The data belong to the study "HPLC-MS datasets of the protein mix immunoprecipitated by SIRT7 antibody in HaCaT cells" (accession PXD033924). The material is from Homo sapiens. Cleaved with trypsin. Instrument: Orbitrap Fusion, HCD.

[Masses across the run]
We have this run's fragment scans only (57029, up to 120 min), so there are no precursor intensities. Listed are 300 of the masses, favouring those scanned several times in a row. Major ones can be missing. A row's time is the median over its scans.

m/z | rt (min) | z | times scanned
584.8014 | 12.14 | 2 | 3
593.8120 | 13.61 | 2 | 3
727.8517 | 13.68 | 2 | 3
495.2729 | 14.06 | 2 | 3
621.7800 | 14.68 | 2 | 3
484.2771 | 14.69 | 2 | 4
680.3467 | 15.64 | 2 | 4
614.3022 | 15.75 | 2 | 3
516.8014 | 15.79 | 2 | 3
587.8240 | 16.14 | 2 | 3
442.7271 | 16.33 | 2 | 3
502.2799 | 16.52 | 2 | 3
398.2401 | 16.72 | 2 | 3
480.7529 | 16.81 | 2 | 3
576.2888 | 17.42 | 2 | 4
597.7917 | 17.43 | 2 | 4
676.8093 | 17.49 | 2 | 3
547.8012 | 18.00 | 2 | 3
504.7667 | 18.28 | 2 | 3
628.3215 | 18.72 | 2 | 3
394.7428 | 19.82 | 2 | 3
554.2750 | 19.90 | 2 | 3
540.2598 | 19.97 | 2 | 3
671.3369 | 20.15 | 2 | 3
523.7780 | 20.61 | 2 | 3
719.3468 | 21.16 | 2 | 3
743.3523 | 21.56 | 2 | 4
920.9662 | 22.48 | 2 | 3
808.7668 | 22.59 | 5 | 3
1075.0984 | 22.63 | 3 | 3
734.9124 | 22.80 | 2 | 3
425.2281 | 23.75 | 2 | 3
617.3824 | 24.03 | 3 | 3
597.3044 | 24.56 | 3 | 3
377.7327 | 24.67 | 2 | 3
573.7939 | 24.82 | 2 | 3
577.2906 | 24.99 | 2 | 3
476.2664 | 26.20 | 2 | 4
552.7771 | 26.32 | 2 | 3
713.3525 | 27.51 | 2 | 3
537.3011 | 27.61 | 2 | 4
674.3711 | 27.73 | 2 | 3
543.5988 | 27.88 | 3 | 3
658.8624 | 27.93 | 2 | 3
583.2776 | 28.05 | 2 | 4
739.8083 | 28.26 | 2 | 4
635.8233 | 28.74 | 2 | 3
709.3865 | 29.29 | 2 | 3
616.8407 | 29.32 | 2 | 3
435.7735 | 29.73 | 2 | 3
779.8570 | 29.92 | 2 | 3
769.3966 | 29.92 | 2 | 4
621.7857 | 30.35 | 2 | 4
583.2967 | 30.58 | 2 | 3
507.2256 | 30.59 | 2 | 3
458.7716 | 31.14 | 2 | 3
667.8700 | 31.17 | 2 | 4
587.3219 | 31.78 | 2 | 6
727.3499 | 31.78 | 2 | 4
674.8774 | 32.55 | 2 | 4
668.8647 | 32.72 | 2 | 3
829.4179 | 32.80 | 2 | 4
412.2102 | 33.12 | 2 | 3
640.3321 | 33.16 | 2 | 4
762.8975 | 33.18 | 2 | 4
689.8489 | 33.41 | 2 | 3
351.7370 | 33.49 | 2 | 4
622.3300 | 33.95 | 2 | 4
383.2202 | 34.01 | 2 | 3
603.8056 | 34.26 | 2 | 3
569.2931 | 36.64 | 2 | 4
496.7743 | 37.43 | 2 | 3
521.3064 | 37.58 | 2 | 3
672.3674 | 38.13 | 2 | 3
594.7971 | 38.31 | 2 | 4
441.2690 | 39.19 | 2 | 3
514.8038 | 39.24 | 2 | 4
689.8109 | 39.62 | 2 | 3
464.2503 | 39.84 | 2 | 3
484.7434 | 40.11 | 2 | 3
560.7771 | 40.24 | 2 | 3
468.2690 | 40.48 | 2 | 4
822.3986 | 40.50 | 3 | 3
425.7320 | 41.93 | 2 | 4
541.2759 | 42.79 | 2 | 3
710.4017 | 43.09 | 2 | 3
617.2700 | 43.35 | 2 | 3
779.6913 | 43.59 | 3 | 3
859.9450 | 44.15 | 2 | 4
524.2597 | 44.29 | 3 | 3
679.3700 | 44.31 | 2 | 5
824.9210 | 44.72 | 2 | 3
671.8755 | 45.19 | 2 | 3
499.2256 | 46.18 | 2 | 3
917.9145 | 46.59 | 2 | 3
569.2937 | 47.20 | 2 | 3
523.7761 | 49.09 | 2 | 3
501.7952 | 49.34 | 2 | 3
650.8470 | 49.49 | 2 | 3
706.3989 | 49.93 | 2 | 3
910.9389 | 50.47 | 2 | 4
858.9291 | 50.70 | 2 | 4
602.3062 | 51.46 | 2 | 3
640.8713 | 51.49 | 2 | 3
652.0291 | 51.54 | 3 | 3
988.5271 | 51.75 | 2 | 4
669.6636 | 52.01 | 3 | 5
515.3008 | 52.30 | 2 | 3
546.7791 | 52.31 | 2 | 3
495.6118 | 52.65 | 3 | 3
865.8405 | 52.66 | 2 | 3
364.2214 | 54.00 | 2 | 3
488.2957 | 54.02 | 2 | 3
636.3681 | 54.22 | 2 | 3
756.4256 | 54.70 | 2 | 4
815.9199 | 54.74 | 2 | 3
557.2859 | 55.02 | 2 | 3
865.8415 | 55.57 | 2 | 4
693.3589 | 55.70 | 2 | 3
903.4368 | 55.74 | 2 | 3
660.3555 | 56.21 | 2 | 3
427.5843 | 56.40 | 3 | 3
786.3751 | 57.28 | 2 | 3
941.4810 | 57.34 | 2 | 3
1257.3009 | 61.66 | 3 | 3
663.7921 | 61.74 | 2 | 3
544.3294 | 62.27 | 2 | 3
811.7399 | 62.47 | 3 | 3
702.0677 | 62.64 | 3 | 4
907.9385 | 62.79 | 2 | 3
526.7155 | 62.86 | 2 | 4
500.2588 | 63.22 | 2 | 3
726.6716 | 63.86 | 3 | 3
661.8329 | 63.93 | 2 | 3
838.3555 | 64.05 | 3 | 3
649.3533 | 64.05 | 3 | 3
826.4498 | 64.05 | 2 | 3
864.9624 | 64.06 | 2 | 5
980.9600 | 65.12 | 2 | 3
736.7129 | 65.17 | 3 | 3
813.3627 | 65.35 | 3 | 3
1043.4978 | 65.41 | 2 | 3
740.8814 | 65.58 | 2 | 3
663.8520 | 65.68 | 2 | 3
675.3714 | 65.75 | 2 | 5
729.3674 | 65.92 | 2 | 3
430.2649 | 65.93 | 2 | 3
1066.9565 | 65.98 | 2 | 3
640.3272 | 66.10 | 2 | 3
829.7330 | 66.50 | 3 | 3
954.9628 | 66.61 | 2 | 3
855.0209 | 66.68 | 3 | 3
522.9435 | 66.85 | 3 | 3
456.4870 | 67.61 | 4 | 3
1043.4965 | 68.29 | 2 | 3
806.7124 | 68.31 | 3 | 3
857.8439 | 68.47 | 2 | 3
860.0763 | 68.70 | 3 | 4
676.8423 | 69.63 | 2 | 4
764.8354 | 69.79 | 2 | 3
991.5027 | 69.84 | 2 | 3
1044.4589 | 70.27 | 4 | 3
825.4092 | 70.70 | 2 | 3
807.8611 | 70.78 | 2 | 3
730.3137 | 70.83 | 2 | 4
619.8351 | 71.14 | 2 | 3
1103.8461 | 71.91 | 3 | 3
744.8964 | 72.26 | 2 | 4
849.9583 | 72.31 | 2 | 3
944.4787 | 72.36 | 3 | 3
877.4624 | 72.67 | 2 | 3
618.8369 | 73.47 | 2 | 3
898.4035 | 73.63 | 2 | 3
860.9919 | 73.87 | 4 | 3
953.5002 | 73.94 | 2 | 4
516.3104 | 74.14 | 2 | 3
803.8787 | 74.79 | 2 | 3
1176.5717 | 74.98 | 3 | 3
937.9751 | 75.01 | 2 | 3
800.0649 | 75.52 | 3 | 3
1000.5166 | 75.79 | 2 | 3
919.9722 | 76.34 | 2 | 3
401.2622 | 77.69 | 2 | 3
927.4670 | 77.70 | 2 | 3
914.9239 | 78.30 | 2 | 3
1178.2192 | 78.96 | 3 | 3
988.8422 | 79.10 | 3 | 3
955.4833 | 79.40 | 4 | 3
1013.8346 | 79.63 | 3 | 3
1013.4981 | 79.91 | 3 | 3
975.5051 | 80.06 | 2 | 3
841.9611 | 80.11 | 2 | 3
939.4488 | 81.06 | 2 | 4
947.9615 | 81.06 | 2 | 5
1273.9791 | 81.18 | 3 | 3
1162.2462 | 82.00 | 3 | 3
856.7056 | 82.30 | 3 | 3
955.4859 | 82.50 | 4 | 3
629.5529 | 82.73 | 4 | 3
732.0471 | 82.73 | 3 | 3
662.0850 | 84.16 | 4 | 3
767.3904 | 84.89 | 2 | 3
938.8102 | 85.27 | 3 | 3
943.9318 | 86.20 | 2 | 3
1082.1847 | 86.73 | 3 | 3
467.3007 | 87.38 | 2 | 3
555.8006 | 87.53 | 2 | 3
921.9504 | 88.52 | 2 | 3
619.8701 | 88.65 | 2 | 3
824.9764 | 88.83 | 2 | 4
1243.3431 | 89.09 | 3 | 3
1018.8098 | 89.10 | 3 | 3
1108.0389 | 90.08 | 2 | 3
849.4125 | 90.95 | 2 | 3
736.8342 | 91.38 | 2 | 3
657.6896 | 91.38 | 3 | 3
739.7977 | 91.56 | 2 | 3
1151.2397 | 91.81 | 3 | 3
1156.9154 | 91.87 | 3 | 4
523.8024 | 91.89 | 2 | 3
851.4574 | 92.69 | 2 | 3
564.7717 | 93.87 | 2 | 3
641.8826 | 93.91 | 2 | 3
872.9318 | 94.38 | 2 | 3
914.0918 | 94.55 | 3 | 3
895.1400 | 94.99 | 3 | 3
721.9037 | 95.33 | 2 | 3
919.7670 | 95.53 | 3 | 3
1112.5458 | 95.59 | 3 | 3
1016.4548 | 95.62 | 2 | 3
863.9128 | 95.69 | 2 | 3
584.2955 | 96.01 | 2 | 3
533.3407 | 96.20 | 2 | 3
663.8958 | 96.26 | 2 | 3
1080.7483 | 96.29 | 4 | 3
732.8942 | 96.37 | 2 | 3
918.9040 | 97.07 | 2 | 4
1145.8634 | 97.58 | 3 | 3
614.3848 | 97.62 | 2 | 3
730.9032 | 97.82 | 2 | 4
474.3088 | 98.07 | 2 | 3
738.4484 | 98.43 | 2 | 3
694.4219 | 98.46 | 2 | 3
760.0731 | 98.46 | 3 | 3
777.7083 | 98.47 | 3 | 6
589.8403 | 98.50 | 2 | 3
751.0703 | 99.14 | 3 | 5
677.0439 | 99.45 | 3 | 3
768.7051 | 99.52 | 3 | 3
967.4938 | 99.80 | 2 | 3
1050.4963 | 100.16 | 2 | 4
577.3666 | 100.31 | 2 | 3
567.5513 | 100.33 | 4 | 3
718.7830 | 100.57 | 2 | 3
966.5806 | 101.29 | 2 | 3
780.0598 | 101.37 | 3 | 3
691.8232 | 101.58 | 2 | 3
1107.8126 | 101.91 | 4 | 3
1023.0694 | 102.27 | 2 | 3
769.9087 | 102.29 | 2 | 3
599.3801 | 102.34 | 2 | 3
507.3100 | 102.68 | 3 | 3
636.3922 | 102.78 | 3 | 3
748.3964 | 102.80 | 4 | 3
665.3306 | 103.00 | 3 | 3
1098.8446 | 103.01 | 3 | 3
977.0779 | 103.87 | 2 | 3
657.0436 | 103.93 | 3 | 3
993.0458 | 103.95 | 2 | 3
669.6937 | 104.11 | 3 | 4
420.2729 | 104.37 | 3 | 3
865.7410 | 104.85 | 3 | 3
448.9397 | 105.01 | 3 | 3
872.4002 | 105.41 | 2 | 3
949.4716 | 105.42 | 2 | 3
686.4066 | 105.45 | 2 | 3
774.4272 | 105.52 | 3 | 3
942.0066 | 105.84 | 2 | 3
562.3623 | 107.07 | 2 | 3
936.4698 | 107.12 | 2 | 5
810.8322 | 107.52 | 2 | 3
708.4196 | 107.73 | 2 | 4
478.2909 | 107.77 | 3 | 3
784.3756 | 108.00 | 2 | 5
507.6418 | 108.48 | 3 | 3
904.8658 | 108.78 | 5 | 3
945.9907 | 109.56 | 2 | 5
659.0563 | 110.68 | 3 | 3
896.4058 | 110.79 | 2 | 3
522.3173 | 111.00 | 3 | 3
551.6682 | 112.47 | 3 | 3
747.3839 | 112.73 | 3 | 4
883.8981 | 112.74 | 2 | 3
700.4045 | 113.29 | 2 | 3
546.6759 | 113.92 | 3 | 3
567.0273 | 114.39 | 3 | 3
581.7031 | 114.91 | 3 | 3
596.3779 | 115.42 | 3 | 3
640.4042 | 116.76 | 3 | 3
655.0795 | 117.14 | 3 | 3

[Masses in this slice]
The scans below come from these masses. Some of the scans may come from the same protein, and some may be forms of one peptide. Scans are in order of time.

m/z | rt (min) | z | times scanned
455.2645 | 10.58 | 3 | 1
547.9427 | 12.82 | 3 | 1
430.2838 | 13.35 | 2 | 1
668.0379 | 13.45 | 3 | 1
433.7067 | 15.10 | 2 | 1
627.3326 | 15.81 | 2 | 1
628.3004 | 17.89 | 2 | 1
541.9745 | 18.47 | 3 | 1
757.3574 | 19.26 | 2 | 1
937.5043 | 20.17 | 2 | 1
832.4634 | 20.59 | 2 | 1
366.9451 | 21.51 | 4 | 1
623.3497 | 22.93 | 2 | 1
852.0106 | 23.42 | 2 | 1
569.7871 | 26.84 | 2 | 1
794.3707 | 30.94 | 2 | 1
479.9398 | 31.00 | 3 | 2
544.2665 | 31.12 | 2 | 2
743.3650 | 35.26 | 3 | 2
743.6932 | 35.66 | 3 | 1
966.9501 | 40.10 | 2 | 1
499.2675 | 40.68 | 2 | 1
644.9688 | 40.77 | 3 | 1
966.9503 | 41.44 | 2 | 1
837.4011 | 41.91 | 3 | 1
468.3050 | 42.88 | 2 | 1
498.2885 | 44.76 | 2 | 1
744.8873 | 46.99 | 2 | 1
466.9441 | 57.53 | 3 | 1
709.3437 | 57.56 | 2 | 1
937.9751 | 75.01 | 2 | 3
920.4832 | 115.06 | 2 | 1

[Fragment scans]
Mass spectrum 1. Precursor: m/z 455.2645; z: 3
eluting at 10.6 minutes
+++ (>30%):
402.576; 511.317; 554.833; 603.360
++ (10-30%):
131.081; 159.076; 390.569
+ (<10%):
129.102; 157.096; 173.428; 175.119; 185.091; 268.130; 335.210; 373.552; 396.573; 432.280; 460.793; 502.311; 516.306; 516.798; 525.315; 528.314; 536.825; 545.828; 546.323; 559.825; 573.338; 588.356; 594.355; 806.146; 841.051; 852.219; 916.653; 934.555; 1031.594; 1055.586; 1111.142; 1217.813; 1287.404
Assignment: SAPSTGGVK[Trimethyl]KPHR
How sure: 0.45
Competing matches: SAPSTGGVKK[Trimethyl]PHR - 0.45
These differ only in where the modification sits.
From: Histone H3.3 (H3-3A, P84243)
Annotated peaks (top candidate):
y1: 175.119
y7++: 432.280
y8++: 460.793
y9++: 511.317
y10++: 554.833
y11++: 603.360
y11+++: 402.576
b2: 159.076
y9-H2O++: 502.311
y10-H2O++: 545.828
y10-NH3++: 546.323
y11-H2O++: 594.355
a2: 131.081
int. GV-CO: 129.102
int. GV: 157.096
int. PS: 185.091

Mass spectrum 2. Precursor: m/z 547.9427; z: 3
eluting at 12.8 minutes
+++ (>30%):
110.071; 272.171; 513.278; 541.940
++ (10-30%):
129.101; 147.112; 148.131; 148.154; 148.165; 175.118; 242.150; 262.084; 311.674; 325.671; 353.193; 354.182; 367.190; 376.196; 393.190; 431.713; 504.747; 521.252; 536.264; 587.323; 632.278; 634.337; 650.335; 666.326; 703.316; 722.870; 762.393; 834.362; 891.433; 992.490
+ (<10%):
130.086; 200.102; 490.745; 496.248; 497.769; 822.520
Assignment: REVAGHTEQLQMSR
How sure: 0.99
Competing matches: none close
From: Keratin, type I cytoskeletal 19 (KRT19, P08727) (or a close relative)
Annotated peaks:
y1: 175.118
y3: 393.190
y4: 521.252
y5: 634.337
y6: 762.393
y7: 891.433
y8: 992.490
b5: 513.278
b6: 650.335
b6++: 325.671
b7++: 376.196
b9++: 504.747
b5-NH3: 496.248
b7-H2O++: 367.190
b8-H2O++: 431.713
parent-H2O+++: 541.940
int. QL: 242.150
imm. H: 110.071

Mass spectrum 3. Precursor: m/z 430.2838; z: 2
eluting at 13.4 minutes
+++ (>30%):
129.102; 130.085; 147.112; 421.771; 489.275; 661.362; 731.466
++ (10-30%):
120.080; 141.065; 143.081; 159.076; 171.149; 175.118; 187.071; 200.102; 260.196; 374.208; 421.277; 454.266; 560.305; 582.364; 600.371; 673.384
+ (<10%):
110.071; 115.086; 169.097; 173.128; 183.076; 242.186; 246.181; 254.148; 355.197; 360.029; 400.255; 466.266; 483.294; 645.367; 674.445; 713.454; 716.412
Assignment: KGTLTVLK
How sure: 0.99
Competing matches: none close
From: LIM domain and actin-binding protein 1 (LIMA1, Q9UHB6)
Annotated peaks:
y1: 147.112
y2: 260.196
y6: 674.445
y7: 731.466
b4: 400.255
b6: 600.371
b7: 713.454
y1-H2O: 129.102
y1-NH3: 130.085
y2-H2O: 242.186
b2-NH3: 169.097
b5-H2O: 483.294
b6-H2O: 582.364
parent-H2O++: 421.277
parent-NH3++: 421.771
int. GT-H2O: 141.065
int. GT: 159.076

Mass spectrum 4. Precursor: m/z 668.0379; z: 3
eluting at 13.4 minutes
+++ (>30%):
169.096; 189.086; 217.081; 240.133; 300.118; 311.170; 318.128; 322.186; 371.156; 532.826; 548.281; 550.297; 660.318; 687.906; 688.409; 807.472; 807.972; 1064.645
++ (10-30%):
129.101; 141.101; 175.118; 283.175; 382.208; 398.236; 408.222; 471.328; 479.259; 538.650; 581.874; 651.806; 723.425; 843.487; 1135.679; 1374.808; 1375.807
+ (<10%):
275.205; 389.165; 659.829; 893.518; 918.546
Assignment: SETAPAAPAAAPPAEKAPVKK
How sure: 0.90
Competing matches: none close
From: Histone H1.2 (H1-2, P16403)
Annotated peaks:
y2: 275.205
y4: 471.328
y10: 1064.645
y10++: 532.826
y11: 1135.679
y14: 1374.808
y14++: 687.906
y15++: 723.425
y17++: 807.472
y19++: 893.518
b2: 217.081
b3: 318.128
b4: 389.165
y1-H2O: 129.101
b3-H2O: 300.118
b4-H2O: 371.156
a2: 189.086
int. AP-CO: 141.101
int. AP: 169.096
int. APA: 240.133
int. APAA: 311.170
int. PAAPA: 408.222
int. PAAPAA: 479.259
y14++ isotope: 688.409
y17++ isotope: 807.972
y14 isotope: 1375.807

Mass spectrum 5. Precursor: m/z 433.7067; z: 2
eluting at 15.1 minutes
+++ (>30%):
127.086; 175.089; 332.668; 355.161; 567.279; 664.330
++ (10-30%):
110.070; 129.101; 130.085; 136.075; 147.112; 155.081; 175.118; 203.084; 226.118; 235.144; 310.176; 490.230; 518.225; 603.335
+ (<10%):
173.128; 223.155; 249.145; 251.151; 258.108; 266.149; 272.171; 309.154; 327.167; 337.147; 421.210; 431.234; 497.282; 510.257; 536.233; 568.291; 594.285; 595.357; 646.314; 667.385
Assignment: AMPGAEYK
How sure: 0.99
Competing matches: none close
From: RRP12-like protein (RRP12, Q5JTH9)
Annotated peaks:
y1: 147.112
y2: 310.176
y4: 510.257
y5: 567.279
y6: 664.330
y6++: 332.668
b2: 203.084
y1-H2O: 129.101
y1-NH3: 130.085
y3-H2O: 421.210
y6-H2O: 646.314
a2: 175.089
int. PG-CO: 127.086
int. PG: 155.081
int. PGA: 226.118
int. GAE: 258.108
int. PGAE: 355.161
int. PGAEY: 518.225
imm. Y: 136.075

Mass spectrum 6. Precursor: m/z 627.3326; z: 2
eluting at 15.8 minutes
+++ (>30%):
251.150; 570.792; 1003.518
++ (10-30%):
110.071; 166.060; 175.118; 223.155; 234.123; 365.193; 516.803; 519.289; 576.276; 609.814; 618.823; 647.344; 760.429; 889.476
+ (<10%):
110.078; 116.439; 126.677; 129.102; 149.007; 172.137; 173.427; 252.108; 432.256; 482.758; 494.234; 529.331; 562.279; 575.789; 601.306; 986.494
Assignment: LHNELQSGSLR
How sure: 0.99
Competing matches: none close
From: RRP12-like protein (RRP12, Q5JTH9)
Annotated peaks:
y1: 175.118
y4: 432.256
y5: 519.289
y6: 647.344
y7: 760.429
y8: 889.476
y9: 1003.518
y10++: 570.792
b2: 251.150
b3: 365.193
b4: 494.234
y9-NH3: 986.494
y10-NH3++: 562.279
a2: 223.155
parent-NH3++: 618.823
int. HN: 252.108
imm. H: 110.071

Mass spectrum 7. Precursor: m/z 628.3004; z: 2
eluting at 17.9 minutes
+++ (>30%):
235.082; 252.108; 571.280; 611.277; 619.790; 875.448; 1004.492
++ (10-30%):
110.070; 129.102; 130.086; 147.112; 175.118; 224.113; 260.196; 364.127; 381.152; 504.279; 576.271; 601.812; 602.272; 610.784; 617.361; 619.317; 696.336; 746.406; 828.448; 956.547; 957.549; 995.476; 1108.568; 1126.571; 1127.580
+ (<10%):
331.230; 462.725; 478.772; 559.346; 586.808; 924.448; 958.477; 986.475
Assignment: NHEEEIS[Formyl]TLR
How sure: 0.55
Competing matches: NHEEEIST[Formyl]LR - 0.30
These differ only in where the modification sits.
From: Keratin, type I cytoskeletal 19 (KRT19, P08727) (or a close relative)
Annotated peaks (top candidate):
y1: 175.118
y4: 504.279
y5: 617.361
y6: 746.406
y7: 875.448
y8: 1004.492
y9++: 571.280
b2: 252.108
b3: 381.152
y8-H2O: 986.475
b2-NH3: 235.082
b3-NH3: 364.127
a2: 224.113
parent-NH3++: 619.790
imm. H: 110.070

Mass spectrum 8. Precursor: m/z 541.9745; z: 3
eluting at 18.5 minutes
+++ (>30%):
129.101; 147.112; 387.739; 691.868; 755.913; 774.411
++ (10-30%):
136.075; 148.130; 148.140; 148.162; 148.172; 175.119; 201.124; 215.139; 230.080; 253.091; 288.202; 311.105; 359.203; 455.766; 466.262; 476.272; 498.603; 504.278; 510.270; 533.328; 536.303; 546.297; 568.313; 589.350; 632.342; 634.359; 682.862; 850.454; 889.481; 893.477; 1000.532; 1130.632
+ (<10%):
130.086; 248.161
Assignment: IKDHIQN[Deamidated]GKLDLTK
How sure: 0.98
Competing matches: none close
From: Nucleolar RNA helicase 2 (DDX21, Q9NR30)
Annotated peaks:
y1: 147.112
y2: 248.161
y4: 476.272
y5: 589.350
y7++: 387.739
y10: 1130.632
y11++: 634.359
y12++: 691.868
y13++: 755.913
y13+++: 504.278
b7: 850.454
b11++: 632.342
y1-H2O: 129.101
y1-NH3: 130.086
y9-NH3: 1000.532
y12-H2O++: 682.862
b6-H2O++: 359.203
parent-NH3+++: 536.303
int. LT: 215.139
int. DH: 253.091

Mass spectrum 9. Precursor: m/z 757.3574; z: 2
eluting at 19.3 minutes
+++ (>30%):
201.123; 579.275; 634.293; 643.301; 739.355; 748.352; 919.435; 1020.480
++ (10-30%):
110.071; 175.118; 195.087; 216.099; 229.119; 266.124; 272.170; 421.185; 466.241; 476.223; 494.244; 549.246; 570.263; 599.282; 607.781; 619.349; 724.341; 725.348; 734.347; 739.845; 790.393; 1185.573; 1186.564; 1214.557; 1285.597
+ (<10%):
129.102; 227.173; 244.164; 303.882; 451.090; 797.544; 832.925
Assignment: EVAGHTEQLQMS[Formyl]R
How sure: 0.90
Competing matches: none close
From: Keratin, type I cytoskeletal 19 (KRT19, P08727) (or a close relative)
Annotated peaks:
y1: 175.118
y3: 421.185
y4: 549.246
y6: 790.393
y7: 919.435
y8: 1020.480
y9++: 579.275
y10: 1214.557
y10++: 607.781
y11: 1285.597
y11++: 643.301
b2: 229.119
b5: 494.244
y9-H2O++: 570.263
y11-H2O++: 634.293
b5-H2O: 476.223
a2: 201.123
a5: 466.241
parent-H2O++: 748.352
int. GH: 195.087
int. AGH: 266.124
imm. H: 110.071

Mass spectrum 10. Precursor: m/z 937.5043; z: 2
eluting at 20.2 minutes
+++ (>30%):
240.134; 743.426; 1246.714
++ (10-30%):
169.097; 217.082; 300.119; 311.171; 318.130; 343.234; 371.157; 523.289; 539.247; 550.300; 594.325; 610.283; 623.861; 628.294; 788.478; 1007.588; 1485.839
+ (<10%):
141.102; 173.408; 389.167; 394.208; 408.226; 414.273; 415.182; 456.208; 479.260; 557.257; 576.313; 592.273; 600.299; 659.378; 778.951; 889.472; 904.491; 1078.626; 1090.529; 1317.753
Relative to scan 4, this peptide measures about 128.10 Da lighter. The peaks in common include scan 4's b2, b3 and b4. Shifted by that mass, divided by the ion's charge: that scan's y4 to 343.234 (y3 here), y11 to 1007.588 (y10 here), y14 to 1246.714 (y13 here), y14++ to 623.861 (y13++ here), y15++ to 659.378 (y14++ here).
Assignment: SETAPAAPAAAPPAEKAPVK
How sure: 0.90
Competing matches: none close
From: Histone H1.2 (H1-2, P16403)
Annotated peaks:
y3: 343.234
y4: 414.273
y10: 1007.588
y11: 1078.626
y13: 1246.714
y13++: 623.861
y14: 1317.753
y14++: 659.378
y16: 1485.839
y16++: 743.426
y17++: 778.951
b2: 217.082
b3: 318.130
b4: 389.167
b6: 557.257
b7: 628.294
b3-H2O: 300.119
b4-H2O: 371.157
b6-H2O: 539.247
b7-H2O: 610.283
a7: 600.299
int. AP-CO: 141.102
int. AP: 169.097
int. APA: 240.134
int. APAA: 311.171
int. PAAPA: 408.226
int. PAAPAA: 479.260
int. PPAEK: 523.289
int. PPAEKA: 594.325

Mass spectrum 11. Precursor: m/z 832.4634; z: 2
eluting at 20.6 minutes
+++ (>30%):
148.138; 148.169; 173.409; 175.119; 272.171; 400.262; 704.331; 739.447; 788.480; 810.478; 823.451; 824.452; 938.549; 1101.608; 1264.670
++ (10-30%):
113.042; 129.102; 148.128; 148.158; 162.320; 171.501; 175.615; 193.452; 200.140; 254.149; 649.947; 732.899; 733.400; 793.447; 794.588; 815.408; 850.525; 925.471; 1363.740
Assignment: KATVYYQAPLEKPR
How sure: 0.99
Competing matches: none close
From: ATPase family AAA domain-containing protein 2 (ATAD2, Q6PL18)
Annotated peaks:
y1: 175.119
y2: 272.171
y6: 739.447
y7: 810.478
y8: 938.549
y9: 1101.608
y11: 1363.740
y12++: 732.899
b2: 200.140
b4: 400.262
b8: 925.471
b11: 1264.670
y7-NH3: 793.447
parent-H2O++: 823.451
y12++ isotope: 733.400

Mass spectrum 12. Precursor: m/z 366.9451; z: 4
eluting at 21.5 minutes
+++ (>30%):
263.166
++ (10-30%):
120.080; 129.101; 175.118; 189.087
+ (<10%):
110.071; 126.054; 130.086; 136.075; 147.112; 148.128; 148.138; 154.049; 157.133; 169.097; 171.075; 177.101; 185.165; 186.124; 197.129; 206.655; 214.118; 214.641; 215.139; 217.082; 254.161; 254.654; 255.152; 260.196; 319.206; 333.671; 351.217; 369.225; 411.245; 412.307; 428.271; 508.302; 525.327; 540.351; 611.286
Assignment: SEIKGFYDPPRR
How sure: 0.90
Competing matches: none close
From: Heterogeneous nuclear ribonucleoprotein H3 (HNRNPH3, P31942)
Annotated peaks:
y1: 175.118
y3: 428.271
y3++: 214.641
y4: 525.327
y4++: 263.166
b2: 217.082
y3-NH3: 411.245
y4-NH3: 508.302
y4-NH3++: 254.654
a2: 189.087
int. KG: 186.124
int. PR: 254.161
int. PPR: 351.217
imm. F: 120.080
imm. Y: 136.075

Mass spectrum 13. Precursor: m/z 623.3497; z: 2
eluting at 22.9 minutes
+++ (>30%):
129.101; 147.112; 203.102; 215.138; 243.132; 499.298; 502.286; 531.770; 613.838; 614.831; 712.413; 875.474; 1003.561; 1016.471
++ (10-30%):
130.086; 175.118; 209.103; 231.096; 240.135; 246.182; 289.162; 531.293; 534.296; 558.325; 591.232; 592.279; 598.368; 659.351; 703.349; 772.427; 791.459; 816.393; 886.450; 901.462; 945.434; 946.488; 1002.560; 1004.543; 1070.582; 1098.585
Assignment: IEKYNVPLNR
How sure: 0.99
Competing matches: none close
From: LIM domain and actin-binding protein 1 (LIMA1, Q9UHB6)
Annotated peaks:
y1: 175.118
y2: 289.162
y4: 499.298
y5: 598.368
y6: 712.413
y7: 875.474
y8: 1003.561
y8++: 502.286
b2: 243.132
b4: 534.296
a2: 215.138
parent-NH3++: 614.831

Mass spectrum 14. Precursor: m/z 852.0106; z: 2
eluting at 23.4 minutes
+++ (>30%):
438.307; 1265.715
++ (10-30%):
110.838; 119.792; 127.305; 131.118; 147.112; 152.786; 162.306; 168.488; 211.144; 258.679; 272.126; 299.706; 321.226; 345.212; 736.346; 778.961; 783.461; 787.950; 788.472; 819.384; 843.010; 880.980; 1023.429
Assignment: KPIVPQKEPSPLLEK
How sure: 0.90
Competing matches: none close
From: Protein polybromo-1 (PBRM1, Q86U86)
Annotated peaks:
y1: 147.112
y7: 783.461
y11: 1265.715
y14++: 787.950
b4: 438.307
b14++: 778.961
b3-H2O: 321.226
parent-H2O++: 843.010
int. PI: 211.144

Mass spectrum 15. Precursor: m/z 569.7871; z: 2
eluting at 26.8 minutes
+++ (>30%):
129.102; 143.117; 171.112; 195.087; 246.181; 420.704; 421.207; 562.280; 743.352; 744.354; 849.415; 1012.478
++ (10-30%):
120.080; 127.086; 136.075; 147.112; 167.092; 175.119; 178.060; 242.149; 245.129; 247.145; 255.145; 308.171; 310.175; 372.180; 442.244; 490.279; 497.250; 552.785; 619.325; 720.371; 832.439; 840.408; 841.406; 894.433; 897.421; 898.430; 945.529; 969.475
Assignment: none found

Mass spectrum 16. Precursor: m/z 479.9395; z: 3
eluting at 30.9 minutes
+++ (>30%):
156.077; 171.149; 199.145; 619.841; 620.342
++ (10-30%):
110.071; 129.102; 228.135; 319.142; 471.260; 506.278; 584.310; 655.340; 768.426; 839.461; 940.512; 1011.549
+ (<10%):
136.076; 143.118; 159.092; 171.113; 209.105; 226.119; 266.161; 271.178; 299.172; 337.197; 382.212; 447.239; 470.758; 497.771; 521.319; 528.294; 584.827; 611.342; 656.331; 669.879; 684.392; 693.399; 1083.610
Assignment: VVQGSPEVPGITVR
How sure: 0.60
Competing matches: none close
From: Integrator complex subunit 1 (INTS1, Q8N201), if the peptide is right
Annotated peaks:
y12++: 620.342
y13++: 669.879
b2: 199.145
b5: 471.260
y12-H2O++: 611.342
a2: 171.149

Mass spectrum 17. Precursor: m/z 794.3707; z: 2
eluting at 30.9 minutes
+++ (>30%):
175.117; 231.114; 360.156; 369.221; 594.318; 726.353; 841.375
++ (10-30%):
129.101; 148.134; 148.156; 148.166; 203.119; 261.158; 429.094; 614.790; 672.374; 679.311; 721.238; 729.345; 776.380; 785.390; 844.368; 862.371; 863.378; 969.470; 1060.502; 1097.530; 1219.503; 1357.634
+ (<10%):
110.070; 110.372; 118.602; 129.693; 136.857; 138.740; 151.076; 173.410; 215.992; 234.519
Assignment: MVEMQKDPMEPPR
How sure: 0.99
Competing matches: none close
From: SNW domain-containing protein 1 (SNW1, Q13573)
Annotated peaks:
y1: 175.117
y3: 369.221
y6: 726.353
y7: 841.375
y8: 969.470
y9: 1097.530
y10++: 614.790
y11++: 679.311
b2: 231.114
b3: 360.156
b7: 862.371
b10: 1219.503
b7-H2O: 844.368
a2: 203.119

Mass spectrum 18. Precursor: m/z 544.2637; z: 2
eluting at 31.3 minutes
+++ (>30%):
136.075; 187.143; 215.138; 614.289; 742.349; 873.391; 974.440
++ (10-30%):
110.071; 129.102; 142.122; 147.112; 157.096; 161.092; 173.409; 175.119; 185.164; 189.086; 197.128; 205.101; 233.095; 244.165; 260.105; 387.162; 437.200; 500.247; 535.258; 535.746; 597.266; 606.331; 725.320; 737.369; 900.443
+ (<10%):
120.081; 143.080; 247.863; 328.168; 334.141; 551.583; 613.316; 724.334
Assignment: ITMQNLN[Ammonia-loss]DR
How sure: 0.35
Competing matches: LTMQNLN[Ammonia-loss]DR - 0.35
The sequence fits with Ile and with Leu.
From: Keratin, type I cytoskeletal 19 (KRT19, P08727) (or a close relative), if the peptide is right
Annotated peaks (top candidate):
y1: 175.119
y3: 387.162
y4: 500.247
y5: 614.289
y6: 742.349
y7: 873.391
y7++: 437.200
y8: 974.440
b2: 215.138
y5-NH3: 597.266
y6-H2O: 724.334
y6-NH3: 725.320
b2-H2O: 197.128
b3-H2O: 328.168
a2: 187.143
parent-H2O++: 535.258
parent-NH3++: 535.746
int. TM-CO: 205.101
int. TM: 233.095
int. MQ: 260.105

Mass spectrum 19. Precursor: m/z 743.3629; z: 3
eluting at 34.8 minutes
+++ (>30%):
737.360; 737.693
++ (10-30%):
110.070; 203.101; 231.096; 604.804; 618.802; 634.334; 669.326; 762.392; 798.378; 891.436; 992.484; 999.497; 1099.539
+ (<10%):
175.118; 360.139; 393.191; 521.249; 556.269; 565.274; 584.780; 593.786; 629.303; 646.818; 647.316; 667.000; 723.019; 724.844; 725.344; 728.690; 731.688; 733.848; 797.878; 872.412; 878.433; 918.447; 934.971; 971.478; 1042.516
Against scan 2, this peptide measures about 586.26 Da heavier. Recurring here: that scan's y1, y3, y4, y5, y6, y7 and y8. Moved by the same mass, divided by the ion's charge: that scan's b5 to 1099.539 (b10 here), b6++ to 618.802 (b11++ here), b7++ to 669.326 (b12++ here), b9++ to 797.878 (b14++ here).
Assignment: TEELNREVAGHTEQLQMSR
How sure: 0.99
Competing matches: none close
From: Keratin, type I cytoskeletal 19 (KRT19, P08727) (or a close relative)
Annotated peaks:
y1: 175.118
y3: 393.191
y4: 521.249
y5: 634.334
y6: 762.392
y7: 891.436
y8: 992.484
y9++: 565.274
y10++: 593.786
y11++: 629.303
y15++: 878.433
y16++: 934.971
y17++: 999.497
b2: 231.096
b3: 360.139
b7: 872.412
b8: 971.478
b9: 1042.516
b10: 1099.539
b11++: 618.802
b12++: 669.326
b13++: 733.848
b14++: 797.878
b16++: 918.447
y9-H2O++: 556.269
y10-H2O++: 584.780
b13-H2O++: 724.844
a2: 203.101
parent-H2O+++: 737.360
parent-NH3+++: 737.693
imm. H: 110.070
b13-H2O++ isotope: 725.344
b14++ isotope: 798.378

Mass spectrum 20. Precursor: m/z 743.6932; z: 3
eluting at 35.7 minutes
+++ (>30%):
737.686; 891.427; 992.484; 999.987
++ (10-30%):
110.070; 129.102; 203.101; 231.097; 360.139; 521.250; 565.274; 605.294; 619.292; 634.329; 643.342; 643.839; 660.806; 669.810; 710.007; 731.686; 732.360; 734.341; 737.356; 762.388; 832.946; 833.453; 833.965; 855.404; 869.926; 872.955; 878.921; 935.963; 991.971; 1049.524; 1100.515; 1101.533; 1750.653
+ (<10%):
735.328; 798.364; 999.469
Against scan 19, this peptide measures about 0.99 Da heavier. Shared peaks include that scan's b2, b3, y4, y5, y6, y7, y8 and y9++. Moved by the same mass, divided by the ion's charge: scan 19's b10 to 1100.515, b11++ to 619.292, b12++ to 669.810, b13++ to 734.341, b14++ to 798.364.
Assignment: TEELN[Deamidated]REVAGHTEQLQMSR
How sure: 0.90
Competing matches: none close
From: Keratin, type I cytoskeletal 19 (KRT19, P08727) (or a close relative)
Annotated peaks:
y4: 521.250
y5: 634.329
y6: 762.388
y7: 891.427
y8: 992.484
y9++: 565.274
y15++: 878.921
y17++: 999.987
y18+++: 710.007
b2: 231.097
b3: 360.139
b10: 1100.515
b11++: 619.292
b12++: 669.810
b13++: 734.341
b14++: 798.364
y15-H2O++: 869.926
b12-H2O++: 660.806
a2: 203.101
parent-H2O+++: 737.686
imm. H: 110.070

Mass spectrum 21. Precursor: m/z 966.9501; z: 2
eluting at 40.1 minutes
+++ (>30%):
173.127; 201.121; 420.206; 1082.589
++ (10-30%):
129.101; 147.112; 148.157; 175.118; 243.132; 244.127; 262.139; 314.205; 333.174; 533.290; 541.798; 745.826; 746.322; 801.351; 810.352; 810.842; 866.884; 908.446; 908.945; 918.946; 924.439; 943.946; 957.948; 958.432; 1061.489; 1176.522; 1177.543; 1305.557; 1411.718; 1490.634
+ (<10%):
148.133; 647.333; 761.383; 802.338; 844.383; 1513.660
Assignment: SLLEGQEDHYNNLSAS[Formyl]K
How sure: 0.90
Competing matches: none close
From: Keratin, type I cytoskeletal 19 (KRT19, P08727) (or a close relative)
Annotated peaks:
y1: 147.112
y2: 262.139
y3: 333.174
y4: 420.206
y5: 533.290
y6: 647.333
y7: 761.383
y8: 924.439
y9: 1061.489
y10: 1176.522
y11: 1305.557
y13: 1490.634
y13++: 745.826
y14++: 810.352
y15++: 866.884
b2: 201.121
b3: 314.205
b13: 1513.660
y1-H2O: 129.101
y2-H2O: 244.127
y14-H2O++: 801.351
a2: 173.127
parent-H2O++: 957.948
parent-NH3++: 958.432
int. LE: 243.132
y13++ isotope: 746.322

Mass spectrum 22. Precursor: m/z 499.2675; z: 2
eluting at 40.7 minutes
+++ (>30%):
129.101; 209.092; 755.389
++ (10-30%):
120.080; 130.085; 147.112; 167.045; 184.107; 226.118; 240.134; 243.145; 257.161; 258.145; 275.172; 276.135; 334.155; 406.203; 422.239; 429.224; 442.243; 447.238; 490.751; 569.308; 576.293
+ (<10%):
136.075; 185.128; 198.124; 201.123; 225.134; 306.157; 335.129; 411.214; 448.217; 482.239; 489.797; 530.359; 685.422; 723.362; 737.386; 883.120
Assignment: NKWFFQK
How sure: 0.99
Competing matches: none close
From: Large ribosomal subunit protein eL27 (RPL27, P61353)
Annotated peaks:
y1: 147.112
y2: 275.172
y3: 422.239
y4: 569.308
y5: 755.389
y6++: 442.243
b2: 243.145
b3: 429.224
b4: 576.293
b5: 723.362
y1-H2O: 129.101
y1-NH3: 130.085
y2-H2O: 257.161
y2-NH3: 258.145
b2-H2O: 225.134
b2-NH3: 226.118
b3-H2O: 411.214
parent-NH3++: 490.751
int. FQ: 276.135
int. WF-CO: 306.157
int. WF: 334.155
imm. F: 120.080

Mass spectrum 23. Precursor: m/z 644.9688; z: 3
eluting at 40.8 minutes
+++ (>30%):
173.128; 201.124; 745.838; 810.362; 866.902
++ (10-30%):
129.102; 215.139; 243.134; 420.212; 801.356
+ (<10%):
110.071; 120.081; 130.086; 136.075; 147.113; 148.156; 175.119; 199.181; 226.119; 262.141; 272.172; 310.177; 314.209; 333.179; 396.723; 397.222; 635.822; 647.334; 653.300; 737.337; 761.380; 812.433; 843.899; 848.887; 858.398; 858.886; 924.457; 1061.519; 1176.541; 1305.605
The same neutral mass as scan 21, in a different charge state. Recurring here: scan 21's y4, y6, y7, y8, y10, y13++, y14++ and y15++.
Assignment: SLLEGQEDHYNNLSAS[Formyl]K
How sure: 0.90
Competing matches: none close
From: Keratin, type I cytoskeletal 19 (KRT19, P08727) (or a close relative)
Annotated peaks:
y1: 147.113
y2: 262.141
y3: 333.179
y4: 420.212
y6: 647.334
y7: 761.380
y8: 924.457
y9: 1061.519
y10: 1176.541
y11: 1305.605
y11++: 653.300
y13++: 745.838
y14++: 810.362
y15++: 866.902
b2: 201.124
b3: 314.209
y1-H2O: 129.102
y1-NH3: 130.086
y14-H2O++: 801.356
y15-NH3++: 858.398
a2: 173.128
int. LE-CO: 215.139
int. LE: 243.134
imm. H: 110.071
imm. Y: 136.075

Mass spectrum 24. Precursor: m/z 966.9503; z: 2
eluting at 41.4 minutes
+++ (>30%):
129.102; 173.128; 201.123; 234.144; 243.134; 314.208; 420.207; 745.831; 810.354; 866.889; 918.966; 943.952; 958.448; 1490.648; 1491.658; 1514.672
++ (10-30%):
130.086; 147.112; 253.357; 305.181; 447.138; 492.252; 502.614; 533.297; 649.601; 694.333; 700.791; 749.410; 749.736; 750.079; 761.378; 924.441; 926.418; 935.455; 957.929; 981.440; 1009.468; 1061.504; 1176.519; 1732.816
The same precursor as scan 21. A modification may sit on another residue here, which would move the fragments between the two sites. Recurring here: that scan's y7, y8, y9, y10, y13, y13++, y14++ and y15++.
Assignment: SLLEGQEDHYNNLS[Formyl]ASK
How sure: 0.90
Competing matches: none close
From: Keratin, type I cytoskeletal 19 (KRT19, P08727) (or a close relative)
Annotated peaks:
y1: 147.112
y2: 234.144
y3: 305.181
y4: 420.207
y5: 533.297
y7: 761.378
y8: 924.441
y9: 1061.504
y10: 1176.519
y13: 1490.648
y13++: 745.831
y14++: 810.354
y15++: 866.889
b2: 201.123
b3: 314.208
b9: 1009.468
y1-H2O: 129.102
y1-NH3: 130.086
a2: 173.128
parent-H2O++: 957.929
parent-NH3++: 958.448
int. LE: 243.134
y13 isotope: 1491.658

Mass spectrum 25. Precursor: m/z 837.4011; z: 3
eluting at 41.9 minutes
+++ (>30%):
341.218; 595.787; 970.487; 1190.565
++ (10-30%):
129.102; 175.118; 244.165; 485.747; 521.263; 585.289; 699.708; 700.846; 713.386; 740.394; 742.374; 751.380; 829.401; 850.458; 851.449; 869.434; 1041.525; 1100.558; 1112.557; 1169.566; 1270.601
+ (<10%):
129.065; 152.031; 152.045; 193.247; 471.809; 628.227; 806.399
Assignment: KAAAEELQEAAGAGDGATEN[Deamidated]GVQPPK
How sure: 0.80
Competing matches: KAAAEELQEAAGAGDGATENGVQ[Deamidated]PPK - 0.05
These differ only in where the modification sits.
From: Ribosome production factor 1 (RPF1, Q9H9Y2)
Annotated peaks (top candidate):
y2: 244.165
y3: 341.218
y7: 740.394
y8: 869.434
y13: 1270.601
b7: 713.386
b9: 970.487
b9++: 485.747
b10: 1041.525
b10++: 521.263
b11: 1112.557
b12: 1169.566
b12++: 585.289
y1-H2O: 129.102
int. AG: 129.065

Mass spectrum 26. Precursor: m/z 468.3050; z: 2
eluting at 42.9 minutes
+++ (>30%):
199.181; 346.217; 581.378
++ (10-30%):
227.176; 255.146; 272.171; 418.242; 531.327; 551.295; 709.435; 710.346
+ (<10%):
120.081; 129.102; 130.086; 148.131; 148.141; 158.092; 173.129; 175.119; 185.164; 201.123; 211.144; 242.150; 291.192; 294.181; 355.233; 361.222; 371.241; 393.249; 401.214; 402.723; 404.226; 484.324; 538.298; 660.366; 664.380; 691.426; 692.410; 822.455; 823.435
Assignment: LLQPLVPR
How sure: 0.99
Competing matches: none close
From: ATP-dependent RNA helicase DDX51 (DDX51, Q8N8A6)
Annotated peaks:
y1: 175.119
y2: 272.171
y3: 371.241
y4: 484.324
y5: 581.378
y5++: 291.192
y6: 709.435
b2: 227.176
b3: 355.233
y1-NH3: 158.092
y2-NH3: 255.146
y6-NH3: 692.410
a2: 199.181
int. PL: 211.144
int. LQ: 242.150
Probable co-eluting peptide: TTVKDLSELGSVR (3+, m/z 468.93): y3 361.222, y4 418.242, y5 531.327, y6 660.366

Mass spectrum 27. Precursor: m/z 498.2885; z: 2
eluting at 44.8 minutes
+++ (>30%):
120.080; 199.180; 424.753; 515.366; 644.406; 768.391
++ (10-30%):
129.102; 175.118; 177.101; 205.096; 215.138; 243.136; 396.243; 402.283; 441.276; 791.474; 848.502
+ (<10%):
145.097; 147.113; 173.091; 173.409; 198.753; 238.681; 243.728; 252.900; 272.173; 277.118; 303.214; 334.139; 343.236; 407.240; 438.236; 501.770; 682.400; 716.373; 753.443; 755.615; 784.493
Assignment: FGFELVKR
How sure: 0.99
Competing matches: none close
From: RRP12-like protein (RRP12, Q5JTH9)
Annotated peaks:
y1: 175.118
y2: 303.214
y3: 402.283
y4: 515.366
y5: 644.406
y6: 791.474
y6++: 396.243
y7: 848.502
y7++: 424.753
b2: 205.096
a2: 177.101
int. FE: 277.118
int. GFE: 334.139
imm. F: 120.080

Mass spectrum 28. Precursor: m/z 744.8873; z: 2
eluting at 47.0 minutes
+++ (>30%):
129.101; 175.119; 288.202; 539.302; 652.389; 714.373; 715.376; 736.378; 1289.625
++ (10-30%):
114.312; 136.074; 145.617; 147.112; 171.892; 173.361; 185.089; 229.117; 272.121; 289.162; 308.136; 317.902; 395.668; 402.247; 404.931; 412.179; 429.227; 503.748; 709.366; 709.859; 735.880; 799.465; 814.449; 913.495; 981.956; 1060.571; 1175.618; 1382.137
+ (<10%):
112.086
Assignment: AKDNFNFLHLNR
How sure: 0.99
Competing matches: none close
From: ATPase family AAA domain-containing protein 2 (ATAD2, Q6PL18)
Annotated peaks:
y1: 175.119
y2: 289.162
y3: 402.247
y4: 539.302
y5: 652.389
y6: 799.465
y7: 913.495
y8: 1060.571
y10: 1289.625
y11++: 709.366
b4-NH3: 412.179
parent-H2O++: 735.880
parent-NH3++: 736.378
imm. R-NH3: 112.086

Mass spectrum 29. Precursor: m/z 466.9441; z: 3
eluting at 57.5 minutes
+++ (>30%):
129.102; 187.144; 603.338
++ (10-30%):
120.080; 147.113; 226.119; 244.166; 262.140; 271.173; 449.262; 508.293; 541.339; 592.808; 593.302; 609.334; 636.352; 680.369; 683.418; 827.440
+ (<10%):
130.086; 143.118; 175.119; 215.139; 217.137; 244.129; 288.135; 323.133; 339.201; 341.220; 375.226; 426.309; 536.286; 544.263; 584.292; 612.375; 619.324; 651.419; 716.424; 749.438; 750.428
Assignment: K[Trimethyl]MFPGLAAPSLPK
How sure: 0.75
Competing matches: none close
From: Protein Wiz (WIZ, O95785), if the peptide is right
Annotated peaks:
y1: 147.113
y2: 244.166
y5: 541.339
y5++: 271.173
y6: 612.375
y7: 683.418
b3: 449.262
b5: 603.338
b6: 716.424
y1-H2O: 129.102
y1-NH3: 130.086
imm. F: 120.080

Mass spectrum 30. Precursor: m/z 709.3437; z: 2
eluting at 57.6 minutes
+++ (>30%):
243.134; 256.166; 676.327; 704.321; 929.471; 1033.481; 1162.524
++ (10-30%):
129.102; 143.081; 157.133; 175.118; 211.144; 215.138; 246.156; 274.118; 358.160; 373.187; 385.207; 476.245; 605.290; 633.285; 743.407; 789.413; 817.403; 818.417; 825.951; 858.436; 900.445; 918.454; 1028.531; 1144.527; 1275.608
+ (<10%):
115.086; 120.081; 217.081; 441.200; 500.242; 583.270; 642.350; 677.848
Assignment: AALEDT[Formyl]LAETEAR
How sure: 0.55
Competing matches: AALEDTLAET[Formyl]EAR - 0.10
These differ only in where the modification sits.
From: Keratin, type I cytoskeletal 19 (KRT19, P08727) (or a close relative), if the peptide is right
Annotated peaks (top candidate):
y1: 175.118
y2: 246.156
y4: 476.245
y5: 605.290
y6: 676.327
y7: 789.413
y8: 918.454
y9: 1033.481
y10: 1162.524
y11: 1275.608
b2: 143.081
b3: 256.166
b4: 385.207
y8-H2O: 900.445
a2: 115.086
int. LE-CO: 215.138
int. LE: 243.134
int. LED: 358.160

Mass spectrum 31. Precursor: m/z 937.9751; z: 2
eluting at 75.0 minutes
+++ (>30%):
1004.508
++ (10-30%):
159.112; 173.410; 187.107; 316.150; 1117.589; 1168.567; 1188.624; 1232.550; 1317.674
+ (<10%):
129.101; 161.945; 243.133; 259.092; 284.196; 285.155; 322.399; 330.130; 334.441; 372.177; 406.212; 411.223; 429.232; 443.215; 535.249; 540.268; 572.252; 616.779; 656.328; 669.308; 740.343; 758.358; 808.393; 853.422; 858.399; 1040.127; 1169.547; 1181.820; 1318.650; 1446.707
Assignment: SVELEEALPVTTAEGMAK
How sure: 0.99
Competing matches: none close
From: Histone H1.10 (H1-10, Q92522)
Annotated peaks:
y4: 406.212
y5: 535.249
y8: 808.393
y10: 1004.508
y11: 1117.589
y12: 1188.624
y13: 1317.674
y14: 1446.707
b2: 187.107
b3: 316.150
b4: 429.232
b7: 758.358
y1-H2O: 129.101
b4-H2O: 411.223
b5-H2O: 540.268
b6-H2O: 669.308
b7-H2O: 740.343
b8-H2O: 853.422
a2: 159.112
int. EL: 243.133
int. EE: 259.092
int. EEA: 330.130
int. ELE: 372.177
int. LEEA: 443.215

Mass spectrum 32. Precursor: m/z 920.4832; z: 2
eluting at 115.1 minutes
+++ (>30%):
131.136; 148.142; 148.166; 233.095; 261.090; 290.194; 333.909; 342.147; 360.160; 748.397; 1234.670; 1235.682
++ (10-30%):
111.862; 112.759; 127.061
Assignment: EMVVFPLLYPEVFEK
How sure: 0.90
Competing matches: none close
From: ATPase family AAA domain-containing protein 2 (ATAD2, Q6PL18)
Annotated peaks:
y6: 748.397
y10: 1234.670
b2: 261.090
b3: 360.160
b3-H2O: 342.147
a2: 233.095
y10 isotope: 1235.682

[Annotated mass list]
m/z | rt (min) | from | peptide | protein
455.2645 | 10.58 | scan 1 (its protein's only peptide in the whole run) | SAPSTGGVK[Trimethyl]KPHR (site uncertain) | H3-3A (rests on one peptide)
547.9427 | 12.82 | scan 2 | REVAGHTEQLQMSR | KRT19 (or a close relative)
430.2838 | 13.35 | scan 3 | KGTLTVLK | LIMA1
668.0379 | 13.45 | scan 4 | SETAPAAPAAAPPAEKAPVKK | H1-2
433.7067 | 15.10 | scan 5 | AMPGAEYK | RRP12
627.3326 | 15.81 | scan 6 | LHNELQSGSLR | RRP12
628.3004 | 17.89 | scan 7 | NHEEEIS[Formyl]TLR (site uncertain) | KRT19 (or a close relative)
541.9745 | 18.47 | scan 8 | IKDHIQN[Deamidated]GKLDLTK | DDX21
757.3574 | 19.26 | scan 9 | EVAGHTEQLQMS[Formyl]R | KRT19 (or a close relative)
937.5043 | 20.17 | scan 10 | SETAPAAPAAAPPAEKAPVK | H1-2
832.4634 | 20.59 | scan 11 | KATVYYQAPLEKPR | ATAD2
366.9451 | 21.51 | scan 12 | SEIKGFYDPPRR | HNRNPH3
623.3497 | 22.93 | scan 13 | IEKYNVPLNR | LIMA1
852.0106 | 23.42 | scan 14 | KPIVPQKEPSPLLEK | PBRM1
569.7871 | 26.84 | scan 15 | unknown | -
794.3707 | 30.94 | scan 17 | MVEMQKDPMEPPR | SNW1
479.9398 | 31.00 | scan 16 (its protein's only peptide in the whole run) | VVQGSPEVPGITVR (uncertain) | INTS1, if the peptide is right (rests on one peptide)
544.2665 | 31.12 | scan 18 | ITMQNLN[Ammonia-loss]DR (only a guess) | KRT19 (or a close relative), if the peptide is right
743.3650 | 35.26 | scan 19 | TEELNREVAGHTEQLQMSR | KRT19 (or a close relative)
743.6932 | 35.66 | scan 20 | TEELN[Deamidated]REVAGHTEQLQMSR | KRT19 (or a close relative)
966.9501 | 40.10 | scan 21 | SLLEGQEDHYNNLSAS[Formyl]K | KRT19 (or a close relative)
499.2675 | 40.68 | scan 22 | NKWFFQK | RPL27
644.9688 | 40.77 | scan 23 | SLLEGQEDHYNNLSAS[Formyl]K | KRT19 (or a close relative)
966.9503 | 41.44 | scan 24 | SLLEGQEDHYNNLS[Formyl]ASK | KRT19 (or a close relative)
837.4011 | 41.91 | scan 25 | KAAAEELQEAAGAGDGATEN[Deamidated]GVQPPK (site uncertain) | RPF1
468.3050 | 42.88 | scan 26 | LLQPLVPR | DDX51
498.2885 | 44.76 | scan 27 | FGFELVKR | RRP12
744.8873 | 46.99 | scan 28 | AKDNFNFLHLNR | ATAD2
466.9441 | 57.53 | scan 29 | K[Trimethyl]MFPGLAAPSLPK (uncertain) | WIZ, if the peptide is right
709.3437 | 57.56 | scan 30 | AALEDT[Formyl]LAETEAR (uncertain) | KRT19 (or a close relative), if the peptide is right
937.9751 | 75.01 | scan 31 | SVELEEALPVTTAEGMAK | H1-10
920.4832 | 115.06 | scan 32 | EMVVFPLLYPEVFEK | ATAD2

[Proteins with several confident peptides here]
- Scans 2, 7, 9, 19, 20, 21, 23 and 24: 5 peptides of Keratin, type I cytoskeletal 19 (KRT19, P08727). These scans cover residues 217-226, 275-293 and 382-398 of its 400 residues. Scans 18 and 30 may belong here too.
- Scans 3 and 13: 2 peptides of LIM domain and actin-binding protein 1 (LIMA1, Q9UHB6). These scans cover residues 66-73 and 187-196 of its 759 residues.
- Scans 4 and 10: 2 peptides of Histone H1.2 (H1-2, P16403). These scans cover residues 2-22 of its 213 residues.
- Scans 5, 6 and 27: 3 peptides of RRP12-like protein (RRP12, Q5JTH9). These scans cover residues 58-68, 1015-1022 and 1227-1234 of its 1297 residues.
- Scans 11, 28 and 32: 3 peptides of ATPase family AAA domain-containing protein 2 (ATAD2, Q6PL18). These scans cover residues 300-313, 440-454 and 771-782 of its 1390 residues.